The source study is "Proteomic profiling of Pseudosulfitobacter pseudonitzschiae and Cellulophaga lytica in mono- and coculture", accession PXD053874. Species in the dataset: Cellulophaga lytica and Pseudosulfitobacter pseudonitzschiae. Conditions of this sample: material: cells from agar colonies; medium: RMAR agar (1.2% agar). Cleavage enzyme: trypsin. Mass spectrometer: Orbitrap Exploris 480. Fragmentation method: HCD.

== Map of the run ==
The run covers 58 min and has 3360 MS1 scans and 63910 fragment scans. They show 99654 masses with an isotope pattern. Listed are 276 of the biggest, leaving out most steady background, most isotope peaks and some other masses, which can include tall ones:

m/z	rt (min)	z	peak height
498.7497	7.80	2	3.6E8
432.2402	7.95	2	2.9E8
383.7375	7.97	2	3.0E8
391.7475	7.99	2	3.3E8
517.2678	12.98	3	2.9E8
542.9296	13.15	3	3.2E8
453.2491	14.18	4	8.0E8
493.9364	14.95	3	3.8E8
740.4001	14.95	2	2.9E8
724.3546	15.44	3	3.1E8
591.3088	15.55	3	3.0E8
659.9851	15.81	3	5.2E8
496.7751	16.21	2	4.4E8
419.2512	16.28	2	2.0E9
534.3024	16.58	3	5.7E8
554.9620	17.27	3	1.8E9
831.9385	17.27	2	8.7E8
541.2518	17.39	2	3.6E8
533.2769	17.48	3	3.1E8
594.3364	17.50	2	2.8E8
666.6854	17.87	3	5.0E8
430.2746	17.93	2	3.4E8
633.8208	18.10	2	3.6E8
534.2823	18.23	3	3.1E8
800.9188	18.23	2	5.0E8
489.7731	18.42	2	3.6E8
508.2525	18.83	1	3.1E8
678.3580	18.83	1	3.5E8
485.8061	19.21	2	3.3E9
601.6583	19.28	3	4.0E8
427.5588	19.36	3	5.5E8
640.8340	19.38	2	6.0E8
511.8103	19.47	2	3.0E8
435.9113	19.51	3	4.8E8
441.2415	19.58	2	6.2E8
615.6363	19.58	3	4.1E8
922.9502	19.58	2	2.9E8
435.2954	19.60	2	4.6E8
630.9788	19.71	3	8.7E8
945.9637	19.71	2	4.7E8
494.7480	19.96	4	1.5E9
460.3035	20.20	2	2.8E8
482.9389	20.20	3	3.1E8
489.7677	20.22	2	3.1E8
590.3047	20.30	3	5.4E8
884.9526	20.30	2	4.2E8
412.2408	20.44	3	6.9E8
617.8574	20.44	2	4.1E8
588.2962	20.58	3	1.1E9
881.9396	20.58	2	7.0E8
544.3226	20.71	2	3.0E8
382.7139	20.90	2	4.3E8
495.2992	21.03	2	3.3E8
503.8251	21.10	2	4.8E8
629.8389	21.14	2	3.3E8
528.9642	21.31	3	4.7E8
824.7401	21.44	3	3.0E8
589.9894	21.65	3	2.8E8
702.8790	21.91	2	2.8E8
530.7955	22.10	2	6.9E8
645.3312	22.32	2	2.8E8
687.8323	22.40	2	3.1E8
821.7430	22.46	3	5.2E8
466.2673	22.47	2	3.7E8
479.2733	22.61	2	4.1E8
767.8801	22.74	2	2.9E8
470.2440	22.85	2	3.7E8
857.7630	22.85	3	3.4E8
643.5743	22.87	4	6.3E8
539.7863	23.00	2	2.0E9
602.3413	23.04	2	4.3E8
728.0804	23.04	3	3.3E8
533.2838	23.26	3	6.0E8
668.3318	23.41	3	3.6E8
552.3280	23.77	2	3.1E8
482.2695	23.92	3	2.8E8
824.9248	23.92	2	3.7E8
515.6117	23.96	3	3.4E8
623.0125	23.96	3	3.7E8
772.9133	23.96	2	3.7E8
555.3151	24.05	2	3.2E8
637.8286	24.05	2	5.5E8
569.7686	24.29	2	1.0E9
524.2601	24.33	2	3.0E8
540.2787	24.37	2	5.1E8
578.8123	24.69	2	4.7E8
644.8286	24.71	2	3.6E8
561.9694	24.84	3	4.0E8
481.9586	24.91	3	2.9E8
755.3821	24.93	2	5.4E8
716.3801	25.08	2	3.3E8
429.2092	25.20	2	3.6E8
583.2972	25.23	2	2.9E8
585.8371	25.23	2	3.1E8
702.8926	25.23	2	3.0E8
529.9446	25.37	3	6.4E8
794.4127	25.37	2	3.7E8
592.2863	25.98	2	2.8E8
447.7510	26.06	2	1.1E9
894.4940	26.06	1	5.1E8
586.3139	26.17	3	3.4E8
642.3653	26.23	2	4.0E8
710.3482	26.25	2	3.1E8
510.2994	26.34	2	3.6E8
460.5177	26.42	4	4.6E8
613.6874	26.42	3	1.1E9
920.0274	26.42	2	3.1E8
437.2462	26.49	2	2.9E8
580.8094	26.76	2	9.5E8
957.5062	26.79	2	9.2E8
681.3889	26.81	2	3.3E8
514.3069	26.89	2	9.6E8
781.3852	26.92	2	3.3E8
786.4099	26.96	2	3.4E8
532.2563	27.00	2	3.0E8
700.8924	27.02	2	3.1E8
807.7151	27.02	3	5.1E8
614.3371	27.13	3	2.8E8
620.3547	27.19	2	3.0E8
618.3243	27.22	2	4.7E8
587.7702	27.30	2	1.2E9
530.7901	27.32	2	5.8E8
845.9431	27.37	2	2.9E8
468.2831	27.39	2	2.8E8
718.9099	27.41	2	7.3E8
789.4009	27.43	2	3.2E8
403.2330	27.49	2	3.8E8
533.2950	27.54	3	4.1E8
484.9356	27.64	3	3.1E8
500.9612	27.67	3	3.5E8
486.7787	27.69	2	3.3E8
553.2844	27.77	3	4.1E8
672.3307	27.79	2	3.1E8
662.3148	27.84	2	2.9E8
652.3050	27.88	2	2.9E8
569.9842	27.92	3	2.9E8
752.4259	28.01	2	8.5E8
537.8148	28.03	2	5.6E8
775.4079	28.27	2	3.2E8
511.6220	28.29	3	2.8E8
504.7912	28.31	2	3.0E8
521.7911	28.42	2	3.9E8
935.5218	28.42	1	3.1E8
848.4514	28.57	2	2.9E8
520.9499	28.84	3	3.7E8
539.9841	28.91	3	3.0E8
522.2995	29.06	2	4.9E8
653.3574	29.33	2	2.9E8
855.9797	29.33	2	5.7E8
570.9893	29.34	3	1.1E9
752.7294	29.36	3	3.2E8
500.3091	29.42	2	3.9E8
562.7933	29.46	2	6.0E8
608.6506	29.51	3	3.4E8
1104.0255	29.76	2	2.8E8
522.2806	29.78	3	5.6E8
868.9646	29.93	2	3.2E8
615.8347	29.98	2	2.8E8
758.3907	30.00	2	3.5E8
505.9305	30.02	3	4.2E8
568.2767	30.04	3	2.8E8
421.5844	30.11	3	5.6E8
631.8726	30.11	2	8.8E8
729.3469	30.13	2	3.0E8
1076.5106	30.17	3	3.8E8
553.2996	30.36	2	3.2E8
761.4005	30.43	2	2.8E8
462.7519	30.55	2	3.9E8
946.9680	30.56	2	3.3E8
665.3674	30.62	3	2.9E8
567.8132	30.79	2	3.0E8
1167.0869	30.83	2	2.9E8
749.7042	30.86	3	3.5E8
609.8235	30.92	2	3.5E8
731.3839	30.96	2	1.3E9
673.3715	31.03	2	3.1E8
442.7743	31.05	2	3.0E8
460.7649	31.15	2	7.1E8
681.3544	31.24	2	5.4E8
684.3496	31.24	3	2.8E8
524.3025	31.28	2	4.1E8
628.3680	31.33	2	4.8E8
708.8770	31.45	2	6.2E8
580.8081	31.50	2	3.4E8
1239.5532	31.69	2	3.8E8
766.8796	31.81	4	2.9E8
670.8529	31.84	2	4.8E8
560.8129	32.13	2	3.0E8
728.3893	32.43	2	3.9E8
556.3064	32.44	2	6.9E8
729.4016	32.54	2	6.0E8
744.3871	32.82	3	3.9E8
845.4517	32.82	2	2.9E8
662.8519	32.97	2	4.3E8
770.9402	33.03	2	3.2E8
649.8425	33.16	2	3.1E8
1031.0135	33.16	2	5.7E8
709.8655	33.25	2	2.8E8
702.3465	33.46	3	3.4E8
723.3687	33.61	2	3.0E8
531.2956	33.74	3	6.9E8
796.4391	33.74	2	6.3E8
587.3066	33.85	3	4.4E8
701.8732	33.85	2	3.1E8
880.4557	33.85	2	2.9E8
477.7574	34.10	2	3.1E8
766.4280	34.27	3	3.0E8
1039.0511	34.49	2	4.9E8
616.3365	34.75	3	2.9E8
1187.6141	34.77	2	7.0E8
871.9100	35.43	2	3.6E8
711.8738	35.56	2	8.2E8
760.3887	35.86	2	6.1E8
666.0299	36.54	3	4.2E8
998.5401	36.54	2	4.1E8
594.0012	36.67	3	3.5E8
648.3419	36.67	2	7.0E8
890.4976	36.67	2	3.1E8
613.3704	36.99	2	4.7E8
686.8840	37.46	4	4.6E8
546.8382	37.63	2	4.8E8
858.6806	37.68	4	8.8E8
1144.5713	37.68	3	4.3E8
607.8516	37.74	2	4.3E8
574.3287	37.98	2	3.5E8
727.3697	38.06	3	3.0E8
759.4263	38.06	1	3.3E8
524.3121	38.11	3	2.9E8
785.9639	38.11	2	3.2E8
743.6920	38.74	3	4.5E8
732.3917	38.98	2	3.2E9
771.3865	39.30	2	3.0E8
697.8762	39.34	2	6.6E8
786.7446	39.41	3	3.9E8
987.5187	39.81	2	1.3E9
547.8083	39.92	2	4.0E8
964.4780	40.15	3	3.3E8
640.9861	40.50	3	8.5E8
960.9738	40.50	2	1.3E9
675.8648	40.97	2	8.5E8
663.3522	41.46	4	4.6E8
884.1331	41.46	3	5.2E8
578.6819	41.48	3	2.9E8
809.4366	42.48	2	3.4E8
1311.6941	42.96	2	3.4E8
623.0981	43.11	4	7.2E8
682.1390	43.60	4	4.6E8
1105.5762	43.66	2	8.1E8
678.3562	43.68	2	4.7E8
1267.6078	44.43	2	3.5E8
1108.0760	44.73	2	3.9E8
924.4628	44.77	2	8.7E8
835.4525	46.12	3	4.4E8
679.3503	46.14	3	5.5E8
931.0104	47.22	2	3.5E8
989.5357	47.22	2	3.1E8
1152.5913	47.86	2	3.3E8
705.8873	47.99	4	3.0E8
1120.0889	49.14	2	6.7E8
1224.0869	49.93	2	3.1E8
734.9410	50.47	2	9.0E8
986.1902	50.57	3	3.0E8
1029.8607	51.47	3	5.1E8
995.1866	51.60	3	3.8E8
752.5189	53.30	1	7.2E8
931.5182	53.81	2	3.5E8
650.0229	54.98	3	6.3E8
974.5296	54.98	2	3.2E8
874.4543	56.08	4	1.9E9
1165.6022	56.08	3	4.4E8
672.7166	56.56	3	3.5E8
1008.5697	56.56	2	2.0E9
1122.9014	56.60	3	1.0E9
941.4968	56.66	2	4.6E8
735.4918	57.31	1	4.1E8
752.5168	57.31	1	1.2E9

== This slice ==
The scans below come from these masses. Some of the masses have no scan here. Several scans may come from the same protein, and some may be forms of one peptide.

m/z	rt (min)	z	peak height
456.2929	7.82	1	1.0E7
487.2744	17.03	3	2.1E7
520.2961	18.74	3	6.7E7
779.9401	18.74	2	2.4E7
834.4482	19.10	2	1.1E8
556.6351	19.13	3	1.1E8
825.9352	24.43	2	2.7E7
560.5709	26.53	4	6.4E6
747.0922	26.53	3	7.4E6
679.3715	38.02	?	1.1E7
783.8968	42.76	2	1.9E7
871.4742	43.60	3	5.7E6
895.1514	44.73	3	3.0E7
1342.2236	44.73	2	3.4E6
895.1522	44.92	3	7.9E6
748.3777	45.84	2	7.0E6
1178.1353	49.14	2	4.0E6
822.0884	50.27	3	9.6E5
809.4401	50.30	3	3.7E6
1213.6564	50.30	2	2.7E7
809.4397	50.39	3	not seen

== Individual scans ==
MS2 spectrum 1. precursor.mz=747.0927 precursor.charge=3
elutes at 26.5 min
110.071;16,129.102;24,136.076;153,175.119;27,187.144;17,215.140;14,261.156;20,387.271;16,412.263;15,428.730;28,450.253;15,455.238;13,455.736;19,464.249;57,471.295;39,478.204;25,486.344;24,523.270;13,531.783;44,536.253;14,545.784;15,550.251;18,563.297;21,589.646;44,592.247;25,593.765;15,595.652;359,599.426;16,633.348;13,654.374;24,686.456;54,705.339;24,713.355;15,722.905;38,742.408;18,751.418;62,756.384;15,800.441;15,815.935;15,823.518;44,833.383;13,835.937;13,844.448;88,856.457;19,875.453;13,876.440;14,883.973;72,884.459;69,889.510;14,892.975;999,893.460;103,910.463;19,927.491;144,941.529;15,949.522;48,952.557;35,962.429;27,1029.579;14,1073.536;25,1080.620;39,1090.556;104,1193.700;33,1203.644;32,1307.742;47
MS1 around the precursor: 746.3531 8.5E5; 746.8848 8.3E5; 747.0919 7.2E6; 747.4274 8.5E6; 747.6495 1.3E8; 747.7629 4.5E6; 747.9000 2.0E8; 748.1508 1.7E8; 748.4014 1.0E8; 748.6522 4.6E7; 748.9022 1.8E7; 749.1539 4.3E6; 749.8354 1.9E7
Putative peptide: VAGPHPAGLVGTQINKIDPINK, 90%
Protein: Na(+)-translocating NADH-quinone reductase subunit A (nqrA, F0RB65)
Explained peaks: y18-NH3++ 949.522 | y4 471.295 | y1-H2O 129.102 | y2 261.156 | immonium H 110.071 | b9 800.441 | b10++ 450.253 | y8 941.529 | y17++ 889.510

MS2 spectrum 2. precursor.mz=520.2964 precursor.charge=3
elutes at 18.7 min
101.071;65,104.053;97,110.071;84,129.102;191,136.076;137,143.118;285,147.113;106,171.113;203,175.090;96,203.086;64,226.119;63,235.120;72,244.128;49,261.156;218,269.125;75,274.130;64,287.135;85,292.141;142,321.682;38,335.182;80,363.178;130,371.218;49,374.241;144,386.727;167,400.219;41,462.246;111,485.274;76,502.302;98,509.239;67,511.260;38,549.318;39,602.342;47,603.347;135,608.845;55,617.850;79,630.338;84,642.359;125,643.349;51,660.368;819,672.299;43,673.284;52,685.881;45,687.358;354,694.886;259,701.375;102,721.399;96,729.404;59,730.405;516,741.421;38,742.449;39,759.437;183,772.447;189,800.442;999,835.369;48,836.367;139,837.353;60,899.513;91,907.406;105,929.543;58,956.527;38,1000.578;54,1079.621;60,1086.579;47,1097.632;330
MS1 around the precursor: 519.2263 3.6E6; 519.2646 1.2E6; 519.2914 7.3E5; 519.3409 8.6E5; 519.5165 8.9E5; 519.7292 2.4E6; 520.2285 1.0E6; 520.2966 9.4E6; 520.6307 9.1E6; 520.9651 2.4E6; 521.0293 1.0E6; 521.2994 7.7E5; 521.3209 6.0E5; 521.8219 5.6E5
Against scan 1, the neutral mass is about 680.39 Da lighter. Recurring here: scan 1's b9 and y2. Moved by the same mass, divided by the ion's charge: scan 1's y17++ to 549.318 (y11++ here).
Putative peptide: VAGPHPAGLVGTQINK, 99%
Protein: Na(+)-translocating NADH-quinone reductase subunit A (nqrA, F0RB65)
Explained peaks: b9 800.442 | y6 660.368 | y15++ 730.405 | b8 687.358 | y11 1097.632 | a2 143.118 | y14++ 694.886 | y2 261.156 | b2 171.113 | y1-H2O 129.102 | a9 772.447 | y7 759.437 | y3 374.241 | GPH internal 292.141 | y5 603.347 | AGPH internal 363.178 | y6-H2O 642.359 | b5 462.246 | y1 147.113 | y4 502.302 | y15-H2O++ 721.399 | b10 899.513 | GTQ internal 287.135 | b7 630.338 | immonium H 110.071 | y12++ 617.850 | y4-NH3 485.274 | GTQ-H2O internal 269.125 | PH internal 235.120 | immonium Q 101.071 | AGP internal 226.119 | y11-H2O 1079.621 | y9 929.543 | y12-H2O++ 608.845 | y10 1000.578 | y2-NH3 244.128 | y7-H2O++ 371.218 | a7 602.342 | y14-H2O++ 685.881 | GTQI internal 400.219 | y11++ 549.318 | y6-H2O++ 321.682 | y7-H2O 741.421 | b11 956.527

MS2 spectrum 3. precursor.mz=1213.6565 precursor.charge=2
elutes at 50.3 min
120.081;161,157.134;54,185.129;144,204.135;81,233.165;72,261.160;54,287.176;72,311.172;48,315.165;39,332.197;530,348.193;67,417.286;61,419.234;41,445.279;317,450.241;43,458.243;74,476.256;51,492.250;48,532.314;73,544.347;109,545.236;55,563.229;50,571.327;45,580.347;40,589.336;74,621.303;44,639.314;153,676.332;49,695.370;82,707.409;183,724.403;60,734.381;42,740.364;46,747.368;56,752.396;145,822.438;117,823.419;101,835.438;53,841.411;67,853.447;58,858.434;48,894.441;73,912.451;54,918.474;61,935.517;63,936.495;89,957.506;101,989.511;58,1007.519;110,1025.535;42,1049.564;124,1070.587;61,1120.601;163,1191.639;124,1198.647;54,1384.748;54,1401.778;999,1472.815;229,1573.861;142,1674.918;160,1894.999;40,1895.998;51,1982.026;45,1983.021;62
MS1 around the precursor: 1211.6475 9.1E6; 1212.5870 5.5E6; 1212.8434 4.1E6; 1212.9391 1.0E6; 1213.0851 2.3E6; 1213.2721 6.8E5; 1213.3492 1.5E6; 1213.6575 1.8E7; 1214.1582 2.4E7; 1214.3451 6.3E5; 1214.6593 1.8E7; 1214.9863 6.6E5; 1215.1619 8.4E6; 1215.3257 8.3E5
Putative peptide: AIFISGYTTAPLAANLDYVLQGK, 99%
Protein: Na(+)-translocating NADH-quinone reductase subunit A (nqrA, F0RB65)
Explained peaks: y13 1401.778 | b3 332.197 | b4 445.279 | y14 1472.815 | y6 707.409 | y10 1120.601 | immonium F 120.081 | y16 1674.918 | b7 752.396 | b2 185.129 | y15 1573.861 | y9 1049.564 | y11 1191.639 | y7 822.438 | b10-H2O 1007.519 | y5 544.347 | y2 204.135 | b6 589.336 | b5 532.314 | IF-CO internal 233.165 | FIS internal 348.193 | y8 935.517 | b19 isotope 1983.021 | a4 417.286 | a7 724.403 | b8 853.447 | IF internal 261.160 | y13-NH3 1384.748 | a2 157.134 | b8-H2O 835.438 | y18 isotope 1895.998 | b6-H2O 571.327 | b19 1982.026 | b10 1025.535 | PLAANL internal 580.347 | y18 1894.999 | y3-NH3 315.165

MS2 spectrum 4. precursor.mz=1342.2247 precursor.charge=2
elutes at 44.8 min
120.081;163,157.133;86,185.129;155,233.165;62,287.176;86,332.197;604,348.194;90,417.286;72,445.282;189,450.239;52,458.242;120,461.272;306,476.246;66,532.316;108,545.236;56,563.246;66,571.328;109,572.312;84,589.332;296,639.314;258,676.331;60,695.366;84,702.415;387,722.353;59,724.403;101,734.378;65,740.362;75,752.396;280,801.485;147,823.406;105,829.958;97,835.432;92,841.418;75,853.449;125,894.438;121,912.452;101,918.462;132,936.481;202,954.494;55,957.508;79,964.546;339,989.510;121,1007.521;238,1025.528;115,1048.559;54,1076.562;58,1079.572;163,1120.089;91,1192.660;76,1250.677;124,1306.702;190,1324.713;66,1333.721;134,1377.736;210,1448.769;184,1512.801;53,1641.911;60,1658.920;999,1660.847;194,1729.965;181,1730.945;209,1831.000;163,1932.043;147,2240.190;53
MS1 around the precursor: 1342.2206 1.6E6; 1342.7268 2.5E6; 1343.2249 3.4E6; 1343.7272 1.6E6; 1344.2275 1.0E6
Compared with scan 3, this peptide measures about 257.14 Da heavier. Shared peaks include scan 3's b2, b3, b4, b5, b6, b7, b8 and b10. Shifted by that mass: that scan's y2 to 461.272 (y4 here), y5 to 801.485 (y7 here), y6 to 964.546 (y8 here), y7 to 1079.572 (y9 here), y8 to 1192.660 (y10 here).
Putative peptide: AIFISGYTTAPLAANLDYVLQGKEK, 99%
Protein: Na(+)-translocating NADH-quinone reductase subunit A (nqrA, F0RB65)
Explained peaks: y15 1658.920 | b3 332.197 | y6 702.415 | y8 964.546 | y4 461.272 | b6 589.332 | b7 752.396 | b10-H2O 1007.521 | b14 1377.736 | b9-H2O 936.481 | b13 1306.702 | b4 445.282 | y13 1448.769 | y16 1729.965 | y9 1079.572 | immonium F 120.081 | y17 1831.000 | b2 185.129 | y7 801.485 | y18 1932.043 | prec-NH3++ 1333.721 | b8 853.449 | b10 1025.528 | b6-H2O 571.328 | b5 532.316 | a7 724.403 | y15++ 829.958 | b8-H2O 835.432 | y21++ 1120.089 | FIS internal 348.194 | a2 157.133 | y5-NH3 572.312 | y18-H2O++ 957.508 | y10 1192.660 | a4 417.286 | b7-H2O 734.378 | y15-NH3 1641.911 | y20++ 1076.562 | b9 954.494

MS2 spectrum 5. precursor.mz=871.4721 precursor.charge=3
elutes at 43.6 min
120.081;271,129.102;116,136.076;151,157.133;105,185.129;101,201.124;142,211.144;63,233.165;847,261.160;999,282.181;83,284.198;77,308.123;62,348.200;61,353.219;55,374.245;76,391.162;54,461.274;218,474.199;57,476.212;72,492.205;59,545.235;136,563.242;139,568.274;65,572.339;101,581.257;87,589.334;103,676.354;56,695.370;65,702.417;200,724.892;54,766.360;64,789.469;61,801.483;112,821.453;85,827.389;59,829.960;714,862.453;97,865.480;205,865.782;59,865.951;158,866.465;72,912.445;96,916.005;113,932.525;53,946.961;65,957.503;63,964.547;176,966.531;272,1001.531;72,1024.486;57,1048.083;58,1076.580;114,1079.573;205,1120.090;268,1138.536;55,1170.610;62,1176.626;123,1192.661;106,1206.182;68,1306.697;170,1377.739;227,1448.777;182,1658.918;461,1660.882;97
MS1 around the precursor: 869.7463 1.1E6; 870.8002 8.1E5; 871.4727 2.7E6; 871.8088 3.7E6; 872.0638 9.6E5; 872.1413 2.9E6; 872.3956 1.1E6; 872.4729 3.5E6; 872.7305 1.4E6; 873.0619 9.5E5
Against scan 4, the neutral mass is about 71.04 Da lighter. The peaks in common include that scan's y8, y9, y10, y13, y15, y15++, y20++ and y21++. Moved by the same mass: that scan's b3 to 261.160 (b2 here), b4 to 374.245 (b3 here), b5 to 461.274 (b4 here), b14 to 1306.697 (b13 here).
Putative peptide: IFISGYTTAPLAANLDYVLQGKEK, 99%
Protein: Na(+)-translocating NADH-quinone reductase subunit A (nqrA, F0RB65)
Explained peaks: b2 261.160 | a2 233.165 | y15++ 829.960 | y15 1658.918 | y18++ 966.531 | immonium F 120.081 | y21++ 1120.090 | y12 1377.739 | b4 461.274 | y16++ 865.480 | y9 1079.573 | y6 702.417 | y13 1448.777 | y8 964.547 | b13 1306.697 | immonium Y 136.076 | IS internal 201.124 | y22++ 1176.626 | y1-H2O 129.102 | y20++ 1076.580 | y17++ 916.005 | y7 801.483 | y10 1192.661 | LA-CO internal 157.133 | y5 589.334 | LA internal 185.129 | y15-NH3++ 821.453 | APL internal 282.181 | b3 374.245 | PL internal 211.144 | SGY internal 308.123 | APLA internal 353.219 | y13++ 724.892

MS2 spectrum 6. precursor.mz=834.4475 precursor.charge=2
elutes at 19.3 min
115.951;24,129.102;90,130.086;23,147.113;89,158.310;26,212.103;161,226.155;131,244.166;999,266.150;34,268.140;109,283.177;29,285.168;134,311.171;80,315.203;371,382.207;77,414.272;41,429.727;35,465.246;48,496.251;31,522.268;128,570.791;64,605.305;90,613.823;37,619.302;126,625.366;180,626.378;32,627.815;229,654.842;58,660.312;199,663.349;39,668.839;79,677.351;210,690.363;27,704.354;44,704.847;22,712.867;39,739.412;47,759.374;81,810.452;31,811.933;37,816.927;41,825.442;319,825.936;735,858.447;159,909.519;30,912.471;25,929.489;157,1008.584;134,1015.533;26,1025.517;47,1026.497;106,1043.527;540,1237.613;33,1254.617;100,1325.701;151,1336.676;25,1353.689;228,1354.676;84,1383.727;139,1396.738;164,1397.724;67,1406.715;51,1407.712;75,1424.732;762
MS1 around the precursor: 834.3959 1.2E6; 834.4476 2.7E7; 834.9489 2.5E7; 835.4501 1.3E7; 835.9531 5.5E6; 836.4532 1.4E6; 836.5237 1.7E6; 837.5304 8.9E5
Putative peptide: QRPYDVVANPNVAPK, 99%
Protein: Na(+)-translocating NADH-quinone reductase subunit A (nqrA, F0RB65)
Explained peaks: y2 244.166 | b13 1424.732 | prec-NH3++ 825.936 | b9 1043.527 | y3 315.203 | prec-H2O++ 825.442 | b11++ 627.815 | b12 1353.689 | b12++ 677.351 | b5 660.312 | y6 625.366 | a13 1396.738 | NP internal 212.103 | b7 858.447 | b8 929.489 | a12 1325.701 | y13 1383.727 | y10 1008.584 | b2 285.168 | y2-H2O 226.155 | b9++ 522.268 | b11-NH3++ 619.302 | b2-NH3 268.140 | b9-NH3 1026.497 | b11 1254.617 | y1-H2O 129.102 | y1 147.113 | b6 759.374 | PNV internal 311.171 | b12-NH3++ 668.839 | VANP internal 382.207 | b13-NH3 1407.712 | b10++ 570.791 | b13-H2O 1406.715 | b8++ 465.246 | b9-H2O 1025.517 | y7 739.412 | b13-NH3++ 704.354 | y4 414.272 | b13++ 712.867 | b7++ 429.727 | y8 810.452 | y9 909.519 | a9 1015.533 | b12-NH3 1336.676 | y1-NH3 130.086

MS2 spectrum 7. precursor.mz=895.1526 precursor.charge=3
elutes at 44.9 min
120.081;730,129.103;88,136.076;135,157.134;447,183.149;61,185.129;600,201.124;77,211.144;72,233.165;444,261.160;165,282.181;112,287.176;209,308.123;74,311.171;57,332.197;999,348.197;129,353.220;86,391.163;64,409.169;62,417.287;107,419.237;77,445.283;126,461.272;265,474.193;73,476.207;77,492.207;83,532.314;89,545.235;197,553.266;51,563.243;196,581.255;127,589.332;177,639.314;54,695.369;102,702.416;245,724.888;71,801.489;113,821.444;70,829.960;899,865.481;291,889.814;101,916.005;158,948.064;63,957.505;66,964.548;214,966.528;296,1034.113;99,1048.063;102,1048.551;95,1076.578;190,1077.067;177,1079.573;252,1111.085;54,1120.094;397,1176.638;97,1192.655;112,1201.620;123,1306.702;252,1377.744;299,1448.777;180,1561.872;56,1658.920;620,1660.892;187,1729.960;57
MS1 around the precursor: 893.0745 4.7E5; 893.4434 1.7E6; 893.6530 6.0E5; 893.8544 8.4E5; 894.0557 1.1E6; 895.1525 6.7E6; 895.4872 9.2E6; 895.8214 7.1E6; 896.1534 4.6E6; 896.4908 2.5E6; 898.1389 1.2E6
Same neutral mass as scan 4, at another charge and at about the same time. The peaks in common include scan 4's y9, y10, y13, y15, y15++, y16, y20++ and y21++.
Putative peptide: AIFISGYTTAPLAANLDYVLQGKEK, 99%
Protein: Na(+)-translocating NADH-quinone reductase subunit A (nqrA, F0RB65)
Explained peaks: b3 332.197 | y15++ 829.960 | immonium F 120.081 | y15 1658.920 | b2 185.129 | a2 157.134 | IF-CO internal 233.165 | y21++ 1120.094 | b14 1377.744 | y18++ 966.528 | y16++ 865.481 | y4 461.272 | y9 1079.573 | b13 1306.702 | y6 702.416 | y8 964.548 | y20++ 1076.578 | y13 1448.777 | b6 589.332 | IF internal 261.160 | y17++ 916.005 | immonium Y 136.076 | b4 445.283 | y7 801.489 | y10 1192.655 | APL internal 282.181 | a4 417.287 | y19++ 1048.063 | y22++ 1176.638 | b5 532.314 | y1-H2O 129.103 | APLA internal 353.220 | IS internal 201.124 | SGY internal 308.123 | PL internal 211.144 | y13++ 724.888 | y15-NH3++ 821.444 | PL-CO internal 183.149 | y16 1729.960 | y14 1561.872 | y21-H2O++ 1111.085

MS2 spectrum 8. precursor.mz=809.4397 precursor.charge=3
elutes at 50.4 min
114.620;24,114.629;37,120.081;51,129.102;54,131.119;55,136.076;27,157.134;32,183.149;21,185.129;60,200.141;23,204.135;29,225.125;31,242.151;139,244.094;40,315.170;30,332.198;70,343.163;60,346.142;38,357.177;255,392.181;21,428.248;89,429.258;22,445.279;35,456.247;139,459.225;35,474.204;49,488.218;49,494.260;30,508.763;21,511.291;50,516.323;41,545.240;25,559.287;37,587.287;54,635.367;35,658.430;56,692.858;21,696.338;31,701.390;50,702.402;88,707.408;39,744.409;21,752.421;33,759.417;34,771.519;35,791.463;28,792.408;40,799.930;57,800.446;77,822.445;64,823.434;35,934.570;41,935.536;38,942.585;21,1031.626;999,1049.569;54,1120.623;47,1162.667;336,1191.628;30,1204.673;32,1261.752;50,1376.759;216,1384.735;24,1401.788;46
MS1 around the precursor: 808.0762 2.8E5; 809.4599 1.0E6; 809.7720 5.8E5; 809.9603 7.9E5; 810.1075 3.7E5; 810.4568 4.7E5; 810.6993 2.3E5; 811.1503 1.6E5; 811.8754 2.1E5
Same neutral mass as scan 3, at another charge and at about the same time. The peaks in common include scan 3's b4, y2, y6, y7, y8, y9, y11 and y13.
Putative peptide: AIFISGYTTAPLAANLDYVLQGK, 90%
Protein: Na(+)-translocating NADH-quinone reductase subunit A (nqrA, F0RB65)
Explained peaks: y4-NH3 428.248 | b3 332.198 | y7 822.445 | b2 185.129 | y1-H2O 129.102 | y9 1049.569 | immonium F 120.081 | y13++ 701.390 | y13 1401.788 | y6 707.408 | y8 935.536 | b4 445.279 | a2 157.134 | y11 1191.628 | y3-NH3 315.170 | y2 204.135 | immonium Y 136.076 | y13-NH3 1384.735
Probably co-isolated: LQDVMPYIVTAVLR, charge 2, m/z 809.46; its peaks: b2 242.151 | b3 357.177 | b4 456.247 | b5 587.287 | y6 658.430 | y8 934.570 | y9 1031.626 | y10 1162.667 | y12 1376.759

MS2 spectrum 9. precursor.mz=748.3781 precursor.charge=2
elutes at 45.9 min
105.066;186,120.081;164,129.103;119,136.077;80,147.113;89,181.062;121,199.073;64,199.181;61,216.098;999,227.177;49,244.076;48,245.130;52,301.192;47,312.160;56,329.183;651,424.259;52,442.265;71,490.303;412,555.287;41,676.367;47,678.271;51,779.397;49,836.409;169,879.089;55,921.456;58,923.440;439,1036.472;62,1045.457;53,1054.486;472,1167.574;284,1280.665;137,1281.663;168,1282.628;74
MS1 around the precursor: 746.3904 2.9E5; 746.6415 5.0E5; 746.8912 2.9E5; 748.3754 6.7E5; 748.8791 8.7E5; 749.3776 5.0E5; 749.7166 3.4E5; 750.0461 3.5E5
Putative peptide: SQLLMSGCWPFVK, 90%
Protein: Na(+)-translocating NADH-quinone reductase subunit A (nqrA, F0RB65)
Explained peaks: b2 216.098 | b3 329.183 | y9 1054.486 | y8 923.440 | y4 490.303 | y10 1167.574 | y7 836.409 | y11 isotope 1281.663 | immonium F 120.081 | y11 1280.665 | y1-H2O 129.103 | y1 147.113 | b4 442.265 | b2-NH3 199.073 | y9-H2O 1036.472 | LL-CO internal 199.181 | b3-NH3 312.160 | b4-H2O 424.259 | LM internal 245.130 | LL internal 227.177 | y6 779.397 | a3 301.192 | b5-H2O 555.287

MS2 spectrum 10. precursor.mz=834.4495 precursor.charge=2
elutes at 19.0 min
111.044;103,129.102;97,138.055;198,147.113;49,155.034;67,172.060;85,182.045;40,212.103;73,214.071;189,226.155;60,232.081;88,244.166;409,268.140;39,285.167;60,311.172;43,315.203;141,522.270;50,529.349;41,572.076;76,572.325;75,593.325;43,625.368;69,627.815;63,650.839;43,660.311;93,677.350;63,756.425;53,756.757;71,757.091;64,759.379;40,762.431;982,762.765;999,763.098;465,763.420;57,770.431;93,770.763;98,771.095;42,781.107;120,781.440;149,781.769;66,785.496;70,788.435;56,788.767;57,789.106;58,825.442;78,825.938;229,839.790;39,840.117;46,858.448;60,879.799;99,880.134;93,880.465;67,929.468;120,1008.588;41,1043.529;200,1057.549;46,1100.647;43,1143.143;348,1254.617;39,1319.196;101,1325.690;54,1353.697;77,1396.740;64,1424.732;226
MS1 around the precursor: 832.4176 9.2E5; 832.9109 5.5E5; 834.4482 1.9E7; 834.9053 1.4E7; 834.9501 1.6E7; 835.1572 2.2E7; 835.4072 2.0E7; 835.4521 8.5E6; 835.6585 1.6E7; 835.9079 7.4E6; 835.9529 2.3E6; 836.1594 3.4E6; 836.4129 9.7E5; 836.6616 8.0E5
Same precursor as scan 6 and at about the same time. Recurring here: that scan's b12, b12++, b13, y1, y2, y3, y6 and y10.
Putative peptide: QRPYDVVANPNVAPK, 99%
Protein: Na(+)-translocating NADH-quinone reductase subunit A (nqrA, F0RB65)
Explained peaks: y2 244.166 | prec-NH3++ 825.938 | b13 1424.732 | b9 1043.529 | y3 315.203 | y1-H2O 129.102 | b5 660.311 | prec-H2O++ 825.442 | b12 1353.697 | y6 625.368 | a13 1396.740 | b11++ 627.815 | b12++ 677.350 | b2 285.167 | y2-H2O 226.155 | b7 858.448 | a12 1325.690 | b9++ 522.270 | y1 147.113 | PNV internal 311.172 | y10 1008.588 | b6 759.379 | b2-NH3 268.140 | b11 1254.617

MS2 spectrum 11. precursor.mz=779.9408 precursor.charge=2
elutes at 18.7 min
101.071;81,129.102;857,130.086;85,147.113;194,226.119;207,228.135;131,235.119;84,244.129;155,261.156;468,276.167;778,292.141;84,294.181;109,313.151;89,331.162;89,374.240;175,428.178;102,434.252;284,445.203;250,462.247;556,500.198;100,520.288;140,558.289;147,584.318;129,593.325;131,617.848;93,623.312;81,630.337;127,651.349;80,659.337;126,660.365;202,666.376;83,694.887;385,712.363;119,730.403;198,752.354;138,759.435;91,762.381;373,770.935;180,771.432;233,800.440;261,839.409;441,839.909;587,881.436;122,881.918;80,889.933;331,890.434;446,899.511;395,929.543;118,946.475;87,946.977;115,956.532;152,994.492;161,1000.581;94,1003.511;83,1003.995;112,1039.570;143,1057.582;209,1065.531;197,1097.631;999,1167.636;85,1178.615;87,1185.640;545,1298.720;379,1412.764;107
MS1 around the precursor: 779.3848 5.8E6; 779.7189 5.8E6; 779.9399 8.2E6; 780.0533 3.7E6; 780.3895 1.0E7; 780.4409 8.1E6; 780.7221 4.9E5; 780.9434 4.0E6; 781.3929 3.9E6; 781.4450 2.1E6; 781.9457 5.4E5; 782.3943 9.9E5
The same neutral mass as scan 2, in a different charge state and at about the same time. Shared peaks include that scan's y6, y7, y9, y10, y11, y12++, y14++ and y15++.
Putative peptide: VAGPHPAGLVGTQINK, 99%
Protein: Na(+)-translocating NADH-quinone reductase subunit A (nqrA, F0RB65)
Explained peaks: y11 1097.631 | y1-H2O 129.102 | b5 462.247 | b13 1185.640 | y2 261.156 | b10 899.511 | y14++ 694.887 | b14 1298.720 | a5 434.252 | b9 800.440 | prec-NH3++ 771.432 | b12 1057.582 | AGP internal 226.119 | y6 660.365 | y15++ 730.403 | y1 147.113 | prec-H2O++ 770.935 | y3 374.240 | y2-NH3 244.129 | b11 956.532 | b12-H2O 1039.570 | b12-H2O++ 520.288 | b13++ 593.325 | b3 228.135 | b13-H2O++ 584.318 | b7 630.337 | y9 929.543 | b15 1412.764 | y10 1000.581 | y12++ 617.848 | y7 759.435 | y1-NH3 130.086 | b13-H2O 1167.636 | GPH internal 292.141 | PH internal 235.119 | y13++ 666.376 | immonium Q 101.071
Probably co-isolated: SDKNITPSDAELANKENNTFK, charge 3, m/z 779.39; its peaks: y2 294.181 | b3 331.162 | b4 445.203 | b5 558.289 | y5 623.312 | b6 659.337 | y6 752.354 | y8 994.492 | y9 1065.531 | y10 1178.615

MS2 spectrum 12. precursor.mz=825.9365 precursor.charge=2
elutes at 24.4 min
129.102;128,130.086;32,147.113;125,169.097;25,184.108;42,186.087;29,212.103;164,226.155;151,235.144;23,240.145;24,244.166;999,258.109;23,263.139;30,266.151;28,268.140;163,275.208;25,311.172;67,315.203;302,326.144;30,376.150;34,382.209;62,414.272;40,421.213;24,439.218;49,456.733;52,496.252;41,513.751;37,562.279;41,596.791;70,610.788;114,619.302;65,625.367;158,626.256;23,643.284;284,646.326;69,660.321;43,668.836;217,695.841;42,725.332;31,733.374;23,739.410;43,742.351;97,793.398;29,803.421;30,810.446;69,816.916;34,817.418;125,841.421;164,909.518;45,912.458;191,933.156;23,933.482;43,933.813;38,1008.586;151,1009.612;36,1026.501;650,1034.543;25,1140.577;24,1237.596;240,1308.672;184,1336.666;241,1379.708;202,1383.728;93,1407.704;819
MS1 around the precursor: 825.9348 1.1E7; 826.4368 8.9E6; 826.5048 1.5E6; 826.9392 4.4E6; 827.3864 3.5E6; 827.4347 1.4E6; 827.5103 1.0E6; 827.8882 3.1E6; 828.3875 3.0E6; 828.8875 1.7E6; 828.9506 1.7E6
Relative to scan 6, the neutral mass is about 17.02 Da lighter. Shared peaks include scan 6's y3, y4, y6, y7, y8, y9, y10 and y13. Shifted by that mass, divided by the ion's charge: scan 6's b2 to 268.140, b5 to 643.284, b6 to 742.351, b7 to 841.421, b7++ to 421.213.
Putative peptide: (-17.03)-QRPYDVVANPNVAPK, 99%
Protein: Na(+)-translocating NADH-quinone reductase subunit A (nqrA, F0RB65)
Explained peaks: y2 244.166 | b13 1407.704 | b9 1026.501 | y3 315.203 | b5 643.284 | b12 1336.666 | b11 1237.596 | b12++ 668.836 | a13 1379.708 | b8 912.458 | a12 1308.672 | NP internal 212.103 | b7 841.421 | b2 268.140 | y6 625.367 | y2-H2O 226.155 | y10 1008.586 | y1-H2O 129.102 | y1 147.113 | prec-NH3++ 817.418 | b11-NH3++ 610.788 | b6 742.351 | y13 1383.728 | y8 810.446 | PNV internal 311.172 | b11++ 619.302 | VANP internal 382.209 | b8++ 456.733 | y9 909.518 | y7 739.410 | b12-NH3++ 660.321 | NP-CO internal 184.108 | b13-NH3++ 695.841 | b10++ 562.279 | y4 414.272 | b9++ 513.751 | PYD internal 376.150 | y1-NH3 130.086 | b6-NH3 725.332 | NPN internal 326.144 | AN internal 186.087 | AP internal 169.097 | a2 240.145 | b7++ 421.213 | b5-NH3 626.256

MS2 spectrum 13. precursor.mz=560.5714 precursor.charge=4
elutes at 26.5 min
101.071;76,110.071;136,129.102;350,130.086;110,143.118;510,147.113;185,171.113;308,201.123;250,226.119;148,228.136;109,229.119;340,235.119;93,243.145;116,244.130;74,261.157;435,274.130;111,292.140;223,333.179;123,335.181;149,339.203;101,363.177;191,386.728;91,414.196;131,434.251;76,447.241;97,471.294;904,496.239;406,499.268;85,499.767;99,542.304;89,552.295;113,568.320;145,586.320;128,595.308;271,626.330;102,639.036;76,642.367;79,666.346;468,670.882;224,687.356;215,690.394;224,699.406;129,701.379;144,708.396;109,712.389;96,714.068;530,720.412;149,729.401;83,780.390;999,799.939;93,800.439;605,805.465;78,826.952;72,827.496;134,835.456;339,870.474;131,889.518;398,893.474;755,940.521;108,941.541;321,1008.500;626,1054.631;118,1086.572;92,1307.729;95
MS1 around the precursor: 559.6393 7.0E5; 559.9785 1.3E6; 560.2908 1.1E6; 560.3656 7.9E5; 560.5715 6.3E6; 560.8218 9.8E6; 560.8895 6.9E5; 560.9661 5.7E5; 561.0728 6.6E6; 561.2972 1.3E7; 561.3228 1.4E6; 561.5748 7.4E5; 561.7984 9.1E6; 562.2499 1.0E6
The same neutral mass as scan 1, in a different charge state and at about the same time. Shared peaks include scan 1's b9, y2, y4, y8 and y17++.
Putative peptide: VAGPHPAGLVGTQINKIDPINK, 99%
Protein: Na(+)-translocating NADH-quinone reductase subunit A (nqrA, F0RB65)
Explained peaks: y4 471.294 | b9 800.439 | y21+++ 714.068 | a2 143.118 | y2 261.157 | y17++ 889.518 | y1-H2O 129.102 | ID internal 229.119 | y8 941.541 | b2 171.113 | ID-CO internal 201.123 | y12++ 670.882 | y20+++ 690.394 | GPH internal 292.140 | b8 687.356 | AGPH internal 363.177 | y1 147.113 | y13++ 720.412 | b8-H2O++ 335.181 | AGP internal 226.119 | y5-H2O 568.320 | immonium H 110.071 | y7 827.496 | y6 699.406 | y5 586.320 | y9 1054.631 | y2-H2O 243.145 | y1-NH3 130.086 | b3 228.136 | PAGL internal 339.203 | PH internal 235.119 | y11++ 642.367 | y15++ 805.465 | immonium Q 101.071 | y18+++ 639.036 | y2-NH3 244.130

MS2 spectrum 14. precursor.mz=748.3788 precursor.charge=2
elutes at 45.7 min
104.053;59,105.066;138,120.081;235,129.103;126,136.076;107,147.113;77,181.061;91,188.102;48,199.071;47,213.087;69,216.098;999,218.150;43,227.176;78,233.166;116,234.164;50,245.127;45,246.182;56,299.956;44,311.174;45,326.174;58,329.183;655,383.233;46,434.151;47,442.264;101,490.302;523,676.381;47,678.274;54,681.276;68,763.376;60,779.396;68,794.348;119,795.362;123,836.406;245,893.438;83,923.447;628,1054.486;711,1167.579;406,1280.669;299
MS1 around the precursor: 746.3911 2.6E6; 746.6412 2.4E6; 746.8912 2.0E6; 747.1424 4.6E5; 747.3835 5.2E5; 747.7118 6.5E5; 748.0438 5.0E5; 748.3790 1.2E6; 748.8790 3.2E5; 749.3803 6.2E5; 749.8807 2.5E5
Same precursor as scan 9 and at about the same time. Shared peaks include that scan's y1, y4, y6, y7, y8, y9, y10 and y11.
Putative peptide: SQLLMSGCWPFVK, 90%
Protein: Na(+)-translocating NADH-quinone reductase subunit A (nqrA, F0RB65)
Explained peaks: b2 216.098 | y9 1054.486 | b3 329.183 | y8 923.447 | y4 490.302 | y10 1167.579 | y11 1280.669 | y7 836.406 | immonium F 120.081 | y1-H2O 129.103 | b4 442.264 | LL internal 227.176 | y1 147.113 | y6 779.396 | immonium M 104.053 | y2 246.182 | a2 188.102 | y5 676.381 | b2-NH3 199.071 | SGCW internal 434.151 | b3-H2O 311.174 | PF internal 245.127

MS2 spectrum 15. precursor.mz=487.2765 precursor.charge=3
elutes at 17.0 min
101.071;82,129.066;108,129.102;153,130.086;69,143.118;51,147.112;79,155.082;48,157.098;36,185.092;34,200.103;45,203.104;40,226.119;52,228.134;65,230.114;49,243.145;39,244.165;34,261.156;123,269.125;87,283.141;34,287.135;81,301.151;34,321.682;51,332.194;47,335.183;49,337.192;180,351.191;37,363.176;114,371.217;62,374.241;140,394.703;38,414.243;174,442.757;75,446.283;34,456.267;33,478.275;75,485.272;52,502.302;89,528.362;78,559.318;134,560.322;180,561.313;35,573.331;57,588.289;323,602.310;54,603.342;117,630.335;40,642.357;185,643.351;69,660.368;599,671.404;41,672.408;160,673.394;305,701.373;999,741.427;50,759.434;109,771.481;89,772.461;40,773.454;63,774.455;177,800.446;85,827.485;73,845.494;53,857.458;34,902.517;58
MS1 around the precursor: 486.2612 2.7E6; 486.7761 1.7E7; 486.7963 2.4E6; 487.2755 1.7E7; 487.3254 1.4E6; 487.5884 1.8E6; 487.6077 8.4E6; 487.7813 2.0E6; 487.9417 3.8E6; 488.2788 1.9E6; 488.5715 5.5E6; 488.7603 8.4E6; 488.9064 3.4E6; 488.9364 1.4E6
Relative to scan 11, this peptide measures about 99.06 Da lighter. Recurring here: that scan's y1, y2, y3, y6 and y7. Shifted by that mass: scan 11's b9 to 701.373 (b8 here), b10 to 800.446 (b9 here), b11 to 857.458 (b10 here).
Putative peptide: AGPHPAGLVGTQINK, 90%
Protein: Na(+)-translocating NADH-quinone reductase subunit A (nqrA, F0RB65)
Explained peaks: b8 701.373 | y6 660.368 | b7 588.289 | y6-H2O 642.357 | y1-H2O 129.102 | y3 374.241 | y2 261.156 | y5 603.342 | b4 363.176 | y7 759.434 | b2 129.066 | y4 502.302 | GTQ-H2O internal 269.125 | b9 800.446 | a2 101.071 | GTQ internal 287.135 | y1 147.112 | y6-NH3 643.351 | y1-NH3 130.086 | IN internal 228.134 | y7-H2O++ 371.217 | y4-NH3 485.272 | b3 226.119 | y6-H2O++ 321.682 | y7-H2O 741.427 | a4 335.183 | TQ internal 230.114 | GP internal 155.082 | y2-H2O 243.145 | b8++ 351.191 | VG internal 157.098 | b10 857.458 | y9-H2O++ 456.267

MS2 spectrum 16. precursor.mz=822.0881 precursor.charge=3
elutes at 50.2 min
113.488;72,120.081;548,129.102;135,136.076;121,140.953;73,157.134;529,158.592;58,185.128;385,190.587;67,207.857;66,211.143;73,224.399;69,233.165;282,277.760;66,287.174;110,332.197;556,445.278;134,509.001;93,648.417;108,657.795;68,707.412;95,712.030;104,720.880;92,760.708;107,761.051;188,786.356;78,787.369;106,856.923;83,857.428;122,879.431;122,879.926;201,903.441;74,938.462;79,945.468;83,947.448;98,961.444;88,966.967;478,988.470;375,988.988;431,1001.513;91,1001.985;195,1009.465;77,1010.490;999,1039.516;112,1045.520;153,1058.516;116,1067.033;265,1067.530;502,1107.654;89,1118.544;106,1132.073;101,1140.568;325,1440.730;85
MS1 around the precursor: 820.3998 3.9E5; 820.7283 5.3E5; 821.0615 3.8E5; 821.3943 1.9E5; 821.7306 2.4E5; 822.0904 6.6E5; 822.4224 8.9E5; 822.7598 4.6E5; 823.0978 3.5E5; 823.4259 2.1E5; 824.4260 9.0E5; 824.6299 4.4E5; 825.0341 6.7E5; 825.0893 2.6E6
Putative peptide: AIFISGYTTAPLAANLDYVLQGK with a calcium ion in place of two protons (+37.947 Da); the site is not settled, 40%; alternatively anything else, 60%
Protein: Na(+)-translocating NADH-quinone reductase subunit A (nqrA, F0RB65), if the peptide is right
Explained peaks: y19++ 1010.490 | b3 332.197 | immonium F 120.081 | a2 157.134 | y20++ isotope 1067.530 | y18++ 966.967 | b2 185.128 | y21++ 1140.568 | y20++ 1067.033 | y19-NH3++ 1001.985 | y1-H2O 129.102 | b4 445.278 | y16++ isotope 857.428 | immonium Y 136.076 | y20-NH3++ 1058.516 | y21+++ 760.708 | y6 707.412 | y16++ 856.923 | y17++ 938.462 | PL internal 211.143

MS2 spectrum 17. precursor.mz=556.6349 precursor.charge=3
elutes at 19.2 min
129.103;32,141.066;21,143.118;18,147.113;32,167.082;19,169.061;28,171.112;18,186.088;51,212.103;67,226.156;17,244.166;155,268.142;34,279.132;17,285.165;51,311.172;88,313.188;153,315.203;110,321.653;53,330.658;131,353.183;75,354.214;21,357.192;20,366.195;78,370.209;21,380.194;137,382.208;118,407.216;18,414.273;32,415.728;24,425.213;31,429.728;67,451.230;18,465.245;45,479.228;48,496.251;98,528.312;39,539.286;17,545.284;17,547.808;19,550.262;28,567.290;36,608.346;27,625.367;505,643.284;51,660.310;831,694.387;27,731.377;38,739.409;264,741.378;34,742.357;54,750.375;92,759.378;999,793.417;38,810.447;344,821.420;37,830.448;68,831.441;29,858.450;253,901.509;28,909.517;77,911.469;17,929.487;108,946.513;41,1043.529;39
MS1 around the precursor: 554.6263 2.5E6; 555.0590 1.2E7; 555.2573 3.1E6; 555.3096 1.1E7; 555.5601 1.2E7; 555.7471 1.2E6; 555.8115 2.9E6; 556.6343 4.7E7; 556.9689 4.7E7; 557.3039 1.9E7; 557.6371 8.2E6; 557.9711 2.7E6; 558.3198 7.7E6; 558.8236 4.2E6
The same neutral mass as scan 10, at another charge and at about the same time. Recurring here: scan 10's b5, b6, b7, b9, y1, y2, y3 and y6.
Putative peptide: QRPYDVVANPNVAPK, 99%
Protein: Na(+)-translocating NADH-quinone reductase subunit A (nqrA, F0RB65)
Explained peaks: b6 759.378 | b5 660.310 | y6 625.367 | y8 810.447 | y7 739.409 | b7 858.450 | y2 244.166 | y6++ 313.188 | b6++ 380.194 | b5++ 330.658 | VANP internal 382.208 | y3 315.203 | b8 929.487 | PNV internal 311.172 | y9 909.517 | a7 830.448 | NP internal 212.103 | b7++ 429.728 | b6-NH3 742.357 | b5-H2O++ 321.653 | b2 285.165 | b5-NH3 643.284 | AN internal 186.088 | b8++ 465.245 | b9 1043.529 | y5 528.312 | y8-NH3 793.417 | b2-NH3 268.142 | y1 147.113 | y4 414.273 | y1-H2O 129.103 | NPNV internal 425.213 | y6-NH3 608.346 | y7++ 370.209 | VA-CO internal 143.118 | VA internal 171.112 | b8-H2O 911.469 | b4 545.284 | y2-H2O 226.156

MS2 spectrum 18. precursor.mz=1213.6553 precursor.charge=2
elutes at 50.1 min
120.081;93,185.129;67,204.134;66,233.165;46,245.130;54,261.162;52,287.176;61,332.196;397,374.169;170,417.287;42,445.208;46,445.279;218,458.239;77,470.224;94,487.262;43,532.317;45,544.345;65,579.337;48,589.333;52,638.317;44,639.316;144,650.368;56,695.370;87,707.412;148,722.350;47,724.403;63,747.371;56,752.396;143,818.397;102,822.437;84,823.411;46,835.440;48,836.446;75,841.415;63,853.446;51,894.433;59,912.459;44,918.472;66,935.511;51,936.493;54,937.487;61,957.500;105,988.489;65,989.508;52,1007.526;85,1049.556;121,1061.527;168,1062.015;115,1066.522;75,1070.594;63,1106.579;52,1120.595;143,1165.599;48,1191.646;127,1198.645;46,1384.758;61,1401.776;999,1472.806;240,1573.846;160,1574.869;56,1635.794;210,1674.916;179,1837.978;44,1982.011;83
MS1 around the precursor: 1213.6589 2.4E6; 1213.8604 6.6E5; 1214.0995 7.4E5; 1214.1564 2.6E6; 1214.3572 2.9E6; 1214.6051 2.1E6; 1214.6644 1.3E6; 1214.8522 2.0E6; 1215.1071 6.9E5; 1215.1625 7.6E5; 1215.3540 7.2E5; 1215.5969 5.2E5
The same neutral mass as scan 8, at another charge and at about the same time. Shared peaks include scan 8's b3, b4, y2, y6, y7, y9, y11 and y13.
Putative peptide: AIFISGYTTAPLAANLDYVLQGK, 99%
Protein: Na(+)-translocating NADH-quinone reductase subunit A (nqrA, F0RB65)
Explained peaks: y13 1401.776 | b3 332.196 | y14 1472.806 | b4 445.279 | y16 1674.916 | y15 1573.846 | y6 707.412 | y10 1120.595 | b7 752.396 | y11 1191.646 | y9 1049.556 | immonium F 120.081 | b10-H2O 1007.526 | y7 822.437 | b19 1982.011 | b2 185.129 | y2 204.134 | y5 544.345 | a7 724.403 | y13-NH3 1384.758 | b9-H2O 936.493 | b6 589.333 | b8 853.446 | y8 935.511 | b8-H2O 835.440 | b5 532.317 | y17 1837.978 | a4 417.287

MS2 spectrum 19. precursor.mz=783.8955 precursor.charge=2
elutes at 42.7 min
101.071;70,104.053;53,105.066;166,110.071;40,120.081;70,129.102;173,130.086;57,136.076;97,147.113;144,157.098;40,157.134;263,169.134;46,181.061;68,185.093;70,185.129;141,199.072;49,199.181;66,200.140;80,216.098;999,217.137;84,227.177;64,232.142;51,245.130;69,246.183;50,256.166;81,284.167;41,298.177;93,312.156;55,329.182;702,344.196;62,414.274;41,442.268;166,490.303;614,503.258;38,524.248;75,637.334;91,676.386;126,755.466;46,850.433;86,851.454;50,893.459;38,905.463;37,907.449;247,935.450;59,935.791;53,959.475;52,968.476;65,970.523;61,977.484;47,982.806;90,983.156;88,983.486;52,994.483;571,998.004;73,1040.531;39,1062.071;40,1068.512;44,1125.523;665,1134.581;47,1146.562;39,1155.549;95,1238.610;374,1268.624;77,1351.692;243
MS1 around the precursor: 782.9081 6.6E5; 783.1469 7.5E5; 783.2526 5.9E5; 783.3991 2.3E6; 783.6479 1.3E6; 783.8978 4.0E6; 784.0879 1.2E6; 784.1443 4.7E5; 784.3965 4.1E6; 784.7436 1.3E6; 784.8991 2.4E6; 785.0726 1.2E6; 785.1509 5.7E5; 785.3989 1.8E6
Compared with scan 14, this peptide measures about 71.03 Da heavier. Shared peaks include that scan's b2, b3, b4, y1, y2, y4 and y5. Moved by the same mass: scan 14's y6 to 850.433, y7 to 907.449, y8 to 994.483, y9 to 1125.523, y10 to 1238.610.
Putative peptide: SQLLMSGC[+71.0371]WPFVK, 90%
Protein: Na(+)-translocating NADH-quinone reductase subunit A (nqrA, F0RB65)
Explained peaks: b2 216.098 | b3 329.182 | y9 1125.523 | y4 490.303 | y8 994.483 | y10 1238.610 | y7 907.449 | y11 1351.692 | y1-H2O 129.102 | b4 442.268 | y1 147.113 | y5 676.386 | y6 850.433 | LM-CO internal 217.137 | immonium F 120.081 | immonium Q 101.071 | LM internal 245.130 | LL-CO internal 199.181 | LL internal 227.177 | PFV internal 344.196 | y1-NH3 130.086 | b3-NH3 312.156 | immonium M 104.053 | y2 246.183 | b2-NH3 199.072 | a4 414.274

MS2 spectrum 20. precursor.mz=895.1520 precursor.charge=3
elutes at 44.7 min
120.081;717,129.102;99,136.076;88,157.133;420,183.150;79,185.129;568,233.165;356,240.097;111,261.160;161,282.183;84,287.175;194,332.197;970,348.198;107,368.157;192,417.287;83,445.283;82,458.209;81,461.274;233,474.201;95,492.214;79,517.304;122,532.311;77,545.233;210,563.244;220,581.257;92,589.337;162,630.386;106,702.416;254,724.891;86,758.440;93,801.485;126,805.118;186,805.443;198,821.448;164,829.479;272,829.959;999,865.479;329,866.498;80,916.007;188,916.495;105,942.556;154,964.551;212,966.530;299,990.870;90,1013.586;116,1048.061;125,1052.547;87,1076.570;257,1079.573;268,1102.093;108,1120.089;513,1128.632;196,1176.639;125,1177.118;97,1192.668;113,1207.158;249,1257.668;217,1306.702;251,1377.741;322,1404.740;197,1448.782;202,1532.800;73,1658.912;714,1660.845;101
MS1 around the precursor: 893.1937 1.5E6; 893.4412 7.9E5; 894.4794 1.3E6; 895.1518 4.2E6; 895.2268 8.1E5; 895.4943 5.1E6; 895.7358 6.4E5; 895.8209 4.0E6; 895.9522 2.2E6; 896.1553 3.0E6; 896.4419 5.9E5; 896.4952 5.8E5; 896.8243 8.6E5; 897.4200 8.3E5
Same neutral mass as scan 4, at another charge and at about the same time. The peaks in common include that scan's y8, y9, y10, y13, y15, y15++, y20++ and y21++.
Putative peptide: AIFISGYTTAPLAANLDYVLQGKEK, 99%
Protein: Na(+)-translocating NADH-quinone reductase subunit A (nqrA, F0RB65)
Explained peaks: y15++ 829.959 | b3 332.197 | immonium F 120.081 | y15 1658.912 | b2 185.129 | y21++ 1120.089 | a2 157.133 | IF-CO internal 233.165 | y16++ 865.479 | b14 1377.741 | y18++ 966.530 | y9 1079.573 | y20++ 1076.570 | y6 702.416 | b13 1306.702 | y4 461.274 | y8 964.551 | y13 1448.782 | y17++ 916.007 | y15-NH3++ 821.448 | b6 589.337 | IF internal 261.160 | y7 801.485 | y19++ 1048.061 | y22++ 1176.639 | y10 1192.668 | y1-H2O 129.102 | immonium Y 136.076 | y13++ 724.891 | APL internal 282.183 | a4 417.287 | b4 445.283 | b5 532.311
Probably co-isolated: EQQFEDALAQLGELAK, charge 2, m/z 895.46; its peaks: y6 630.386 | y7 758.440 | y8 829.479 | y11 1128.632 | y12 1257.668 | y13 1404.740 | y14 1532.800

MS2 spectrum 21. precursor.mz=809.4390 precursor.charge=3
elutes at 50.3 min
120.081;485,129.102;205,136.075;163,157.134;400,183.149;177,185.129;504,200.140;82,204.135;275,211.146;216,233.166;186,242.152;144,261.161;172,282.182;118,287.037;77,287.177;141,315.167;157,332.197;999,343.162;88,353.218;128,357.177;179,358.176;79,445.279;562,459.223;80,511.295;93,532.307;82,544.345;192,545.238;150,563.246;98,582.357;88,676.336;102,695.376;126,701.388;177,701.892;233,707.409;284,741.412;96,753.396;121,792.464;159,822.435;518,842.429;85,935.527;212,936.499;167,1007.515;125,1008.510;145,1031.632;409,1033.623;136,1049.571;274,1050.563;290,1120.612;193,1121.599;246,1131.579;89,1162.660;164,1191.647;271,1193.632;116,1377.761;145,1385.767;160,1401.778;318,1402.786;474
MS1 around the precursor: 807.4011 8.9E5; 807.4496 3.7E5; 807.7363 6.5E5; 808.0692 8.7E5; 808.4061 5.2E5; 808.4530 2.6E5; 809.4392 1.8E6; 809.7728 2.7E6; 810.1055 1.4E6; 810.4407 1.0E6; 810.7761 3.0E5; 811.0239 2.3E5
Same neutral mass as scan 18, in a different charge state and at about the same time. The peaks in common include that scan's y5, y6, y7, y8, y9, y10, y11 and y13.
Putative peptide: AIFISGYTTAPLAANLDYVLQGK, 99%
Protein: Na(+)-translocating NADH-quinone reductase subunit A (nqrA, F0RB65)
Explained peaks: b3 332.197 | b4 445.279 | y7 822.435 | b2 185.129 | immonium F 120.081 | y13 isotope 1402.786 | a2 157.134 | y13 1401.778 | y6 707.409 | y2 204.135 | y9 1049.571 | y11 1191.647 | y21++ 1121.599 | y13++ isotope 701.892 | PL internal 211.146 | y8 935.527 | y1-H2O 129.102 | y10 1120.612 | y5 544.345 | IF-CO internal 233.166 | y13++ 701.388 | PL-CO internal 183.149 | IF internal 261.161 | b9-H2O 936.499 | immonium Y 136.075 | y3-NH3 315.167 | b10-H2O isotope 1008.510 | b14 1377.761 | LQ internal 242.152 | APLA internal 353.218 | b10-H2O 1007.515 | APL internal 282.182 | NLD internal 343.162 | b5 532.307

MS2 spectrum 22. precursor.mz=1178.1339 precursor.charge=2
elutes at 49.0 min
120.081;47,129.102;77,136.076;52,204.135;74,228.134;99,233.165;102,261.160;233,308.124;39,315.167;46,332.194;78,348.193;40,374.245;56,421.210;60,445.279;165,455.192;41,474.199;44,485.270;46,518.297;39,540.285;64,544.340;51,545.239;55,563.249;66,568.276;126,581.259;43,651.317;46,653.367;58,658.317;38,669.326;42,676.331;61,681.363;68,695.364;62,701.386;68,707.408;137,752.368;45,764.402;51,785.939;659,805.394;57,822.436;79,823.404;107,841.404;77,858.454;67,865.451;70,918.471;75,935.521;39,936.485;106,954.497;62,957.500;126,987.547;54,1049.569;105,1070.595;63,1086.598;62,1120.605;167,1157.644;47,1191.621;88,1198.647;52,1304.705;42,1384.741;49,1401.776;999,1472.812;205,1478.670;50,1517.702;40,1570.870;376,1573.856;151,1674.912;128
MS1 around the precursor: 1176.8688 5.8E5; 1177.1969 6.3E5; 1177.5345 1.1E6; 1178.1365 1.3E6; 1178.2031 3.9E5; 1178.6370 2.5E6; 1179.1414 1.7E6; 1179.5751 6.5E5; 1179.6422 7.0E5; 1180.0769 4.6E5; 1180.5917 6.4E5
Against scan 21, the neutral mass is about 71.04 Da lighter. Recurring here: scan 21's y5, y6, y7, y8, y9, y10, y13 and y13++. Shifted by that mass: scan 21's b3 to 261.160 (b2 here), b4 to 374.245 (b3 here).
Putative peptide: IFISGYTTAPLAANLDYVLQGK, 99%
Protein: Na(+)-translocating NADH-quinone reductase subunit A (nqrA, F0RB65)
Explained peaks: y13 1401.776 | b2 261.160 | y14 1472.812 | y10 1120.605 | y4 445.279 | y15 1573.856 | y6 707.408 | y16 1674.912 | b9-H2O 936.485 | y9 1049.569 | a2 233.165 | NL internal 228.134 | y7 822.436 | y3 332.194 | y1-H2O 129.102 | y2 204.135 | b8-H2O 865.451 | y13++ 701.386 | b6 681.363 | b9 954.497 | ISGY internal 421.210 | a6 653.367 | b3 374.245 | immonium Y 136.076 | y5 544.340 | b7-H2O 764.402 | y13-NH3 1384.741 | immonium F 120.081 | y3-NH3 315.167 | y12 1304.705 | FIS internal 348.193 | SGY internal 308.124 | y8 935.521 | b5 518.297

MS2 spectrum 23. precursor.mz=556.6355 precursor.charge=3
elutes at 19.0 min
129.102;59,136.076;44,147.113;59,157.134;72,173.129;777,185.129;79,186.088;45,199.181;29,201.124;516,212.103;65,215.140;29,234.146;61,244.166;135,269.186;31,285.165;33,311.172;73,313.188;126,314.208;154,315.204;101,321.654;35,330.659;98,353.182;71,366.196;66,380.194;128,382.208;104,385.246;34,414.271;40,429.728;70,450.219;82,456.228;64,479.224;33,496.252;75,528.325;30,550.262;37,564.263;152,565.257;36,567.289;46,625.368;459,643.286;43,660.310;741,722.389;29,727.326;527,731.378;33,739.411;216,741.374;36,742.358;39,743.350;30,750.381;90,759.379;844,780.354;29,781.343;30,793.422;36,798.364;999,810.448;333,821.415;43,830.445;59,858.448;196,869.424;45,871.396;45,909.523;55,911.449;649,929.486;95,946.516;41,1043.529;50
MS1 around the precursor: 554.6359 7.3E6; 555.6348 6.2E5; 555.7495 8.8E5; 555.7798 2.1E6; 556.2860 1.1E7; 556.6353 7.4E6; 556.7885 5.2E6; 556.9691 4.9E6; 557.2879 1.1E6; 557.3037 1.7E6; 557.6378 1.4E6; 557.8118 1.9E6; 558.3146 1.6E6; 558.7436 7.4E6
The same neutral mass as scan 10, in a different charge state and at about the same time. The peaks in common include that scan's b5, b6, b7, b9, y1, y2, y3 and y6.
Putative peptide: QRPYDVVANPNVAPK, 99%
Protein: Na(+)-translocating NADH-quinone reductase subunit A (nqrA, F0RB65)
Explained peaks: b6 759.379 | b5 660.310 | y6 625.368 | y8 810.448 | y7 739.411 | b7 858.448 | y2 244.166 | b6++ 380.194 | y6++ 313.188 | VANP internal 382.208 | y3 315.204 | b5++ 330.659 | b8 929.486 | PNV internal 311.172 | b7++ 429.728 | NP internal 212.103 | y1 147.113 | y1-H2O 129.102 | y9 909.523 | b9 1043.529 | AN internal 186.088 | immonium Y 136.076 | b5-NH3 643.286 | y4 414.271 | b6-NH3 742.358 | y8-NH3 793.422 | b6-H2O 741.374 | b5-H2O++ 321.654 | b2 285.165 | y7-NH3 722.389

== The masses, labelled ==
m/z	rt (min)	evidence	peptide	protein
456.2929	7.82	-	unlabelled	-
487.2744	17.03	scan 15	AGPHPAGLVGTQINK	nqrA
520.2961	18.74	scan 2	VAGPHPAGLVGTQINK	nqrA
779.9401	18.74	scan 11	VAGPHPAGLVGTQINK	nqrA
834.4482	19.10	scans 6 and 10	QRPYDVVANPNVAPK	nqrA
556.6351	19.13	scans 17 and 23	QRPYDVVANPNVAPK	nqrA
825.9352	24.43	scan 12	(-17.03)-QRPYDVVANPNVAPK	nqrA
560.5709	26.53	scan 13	VAGPHPAGLVGTQINKIDPINK	nqrA
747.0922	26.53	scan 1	VAGPHPAGLVGTQINKIDPINK	nqrA
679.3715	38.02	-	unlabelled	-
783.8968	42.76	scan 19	SQLLMSGC[+71.0371]WPFVK	nqrA
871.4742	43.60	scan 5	IFISGYTTAPLAANLDYVLQGKEK	nqrA
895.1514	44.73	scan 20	AIFISGYTTAPLAANLDYVLQGKEK	nqrA
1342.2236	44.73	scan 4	AIFISGYTTAPLAANLDYVLQGKEK	nqrA
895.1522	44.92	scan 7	AIFISGYTTAPLAANLDYVLQGKEK	nqrA
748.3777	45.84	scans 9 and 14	SQLLMSGCWPFVK	nqrA
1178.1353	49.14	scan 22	IFISGYTTAPLAANLDYVLQGK	nqrA
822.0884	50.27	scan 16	AIFISGYTTAPLAANLDYVLQGK with a calcium ion in place of two protons (+37.947 Da); the site is not settled (only a guess)	nqrA, if the peptide is right
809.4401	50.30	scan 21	AIFISGYTTAPLAANLDYVLQGK	nqrA
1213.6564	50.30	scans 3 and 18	AIFISGYTTAPLAANLDYVLQGK	nqrA
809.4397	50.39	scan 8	AIFISGYTTAPLAANLDYVLQGK	nqrA

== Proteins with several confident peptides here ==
- Scans 1, 2, 3, 4, 5, 6, 7, 8, 9, 10, 11, 12, 13, 14, 15, 17, 18, 19, 20, 21, 22 and 23: 9 peptides of Na(+)-translocating NADH-quinone reductase subunit A (nqrA, F0RB65). These scans cover residues 121-173 and 212-233 of its 449 residues. Scan 16 may belong here too.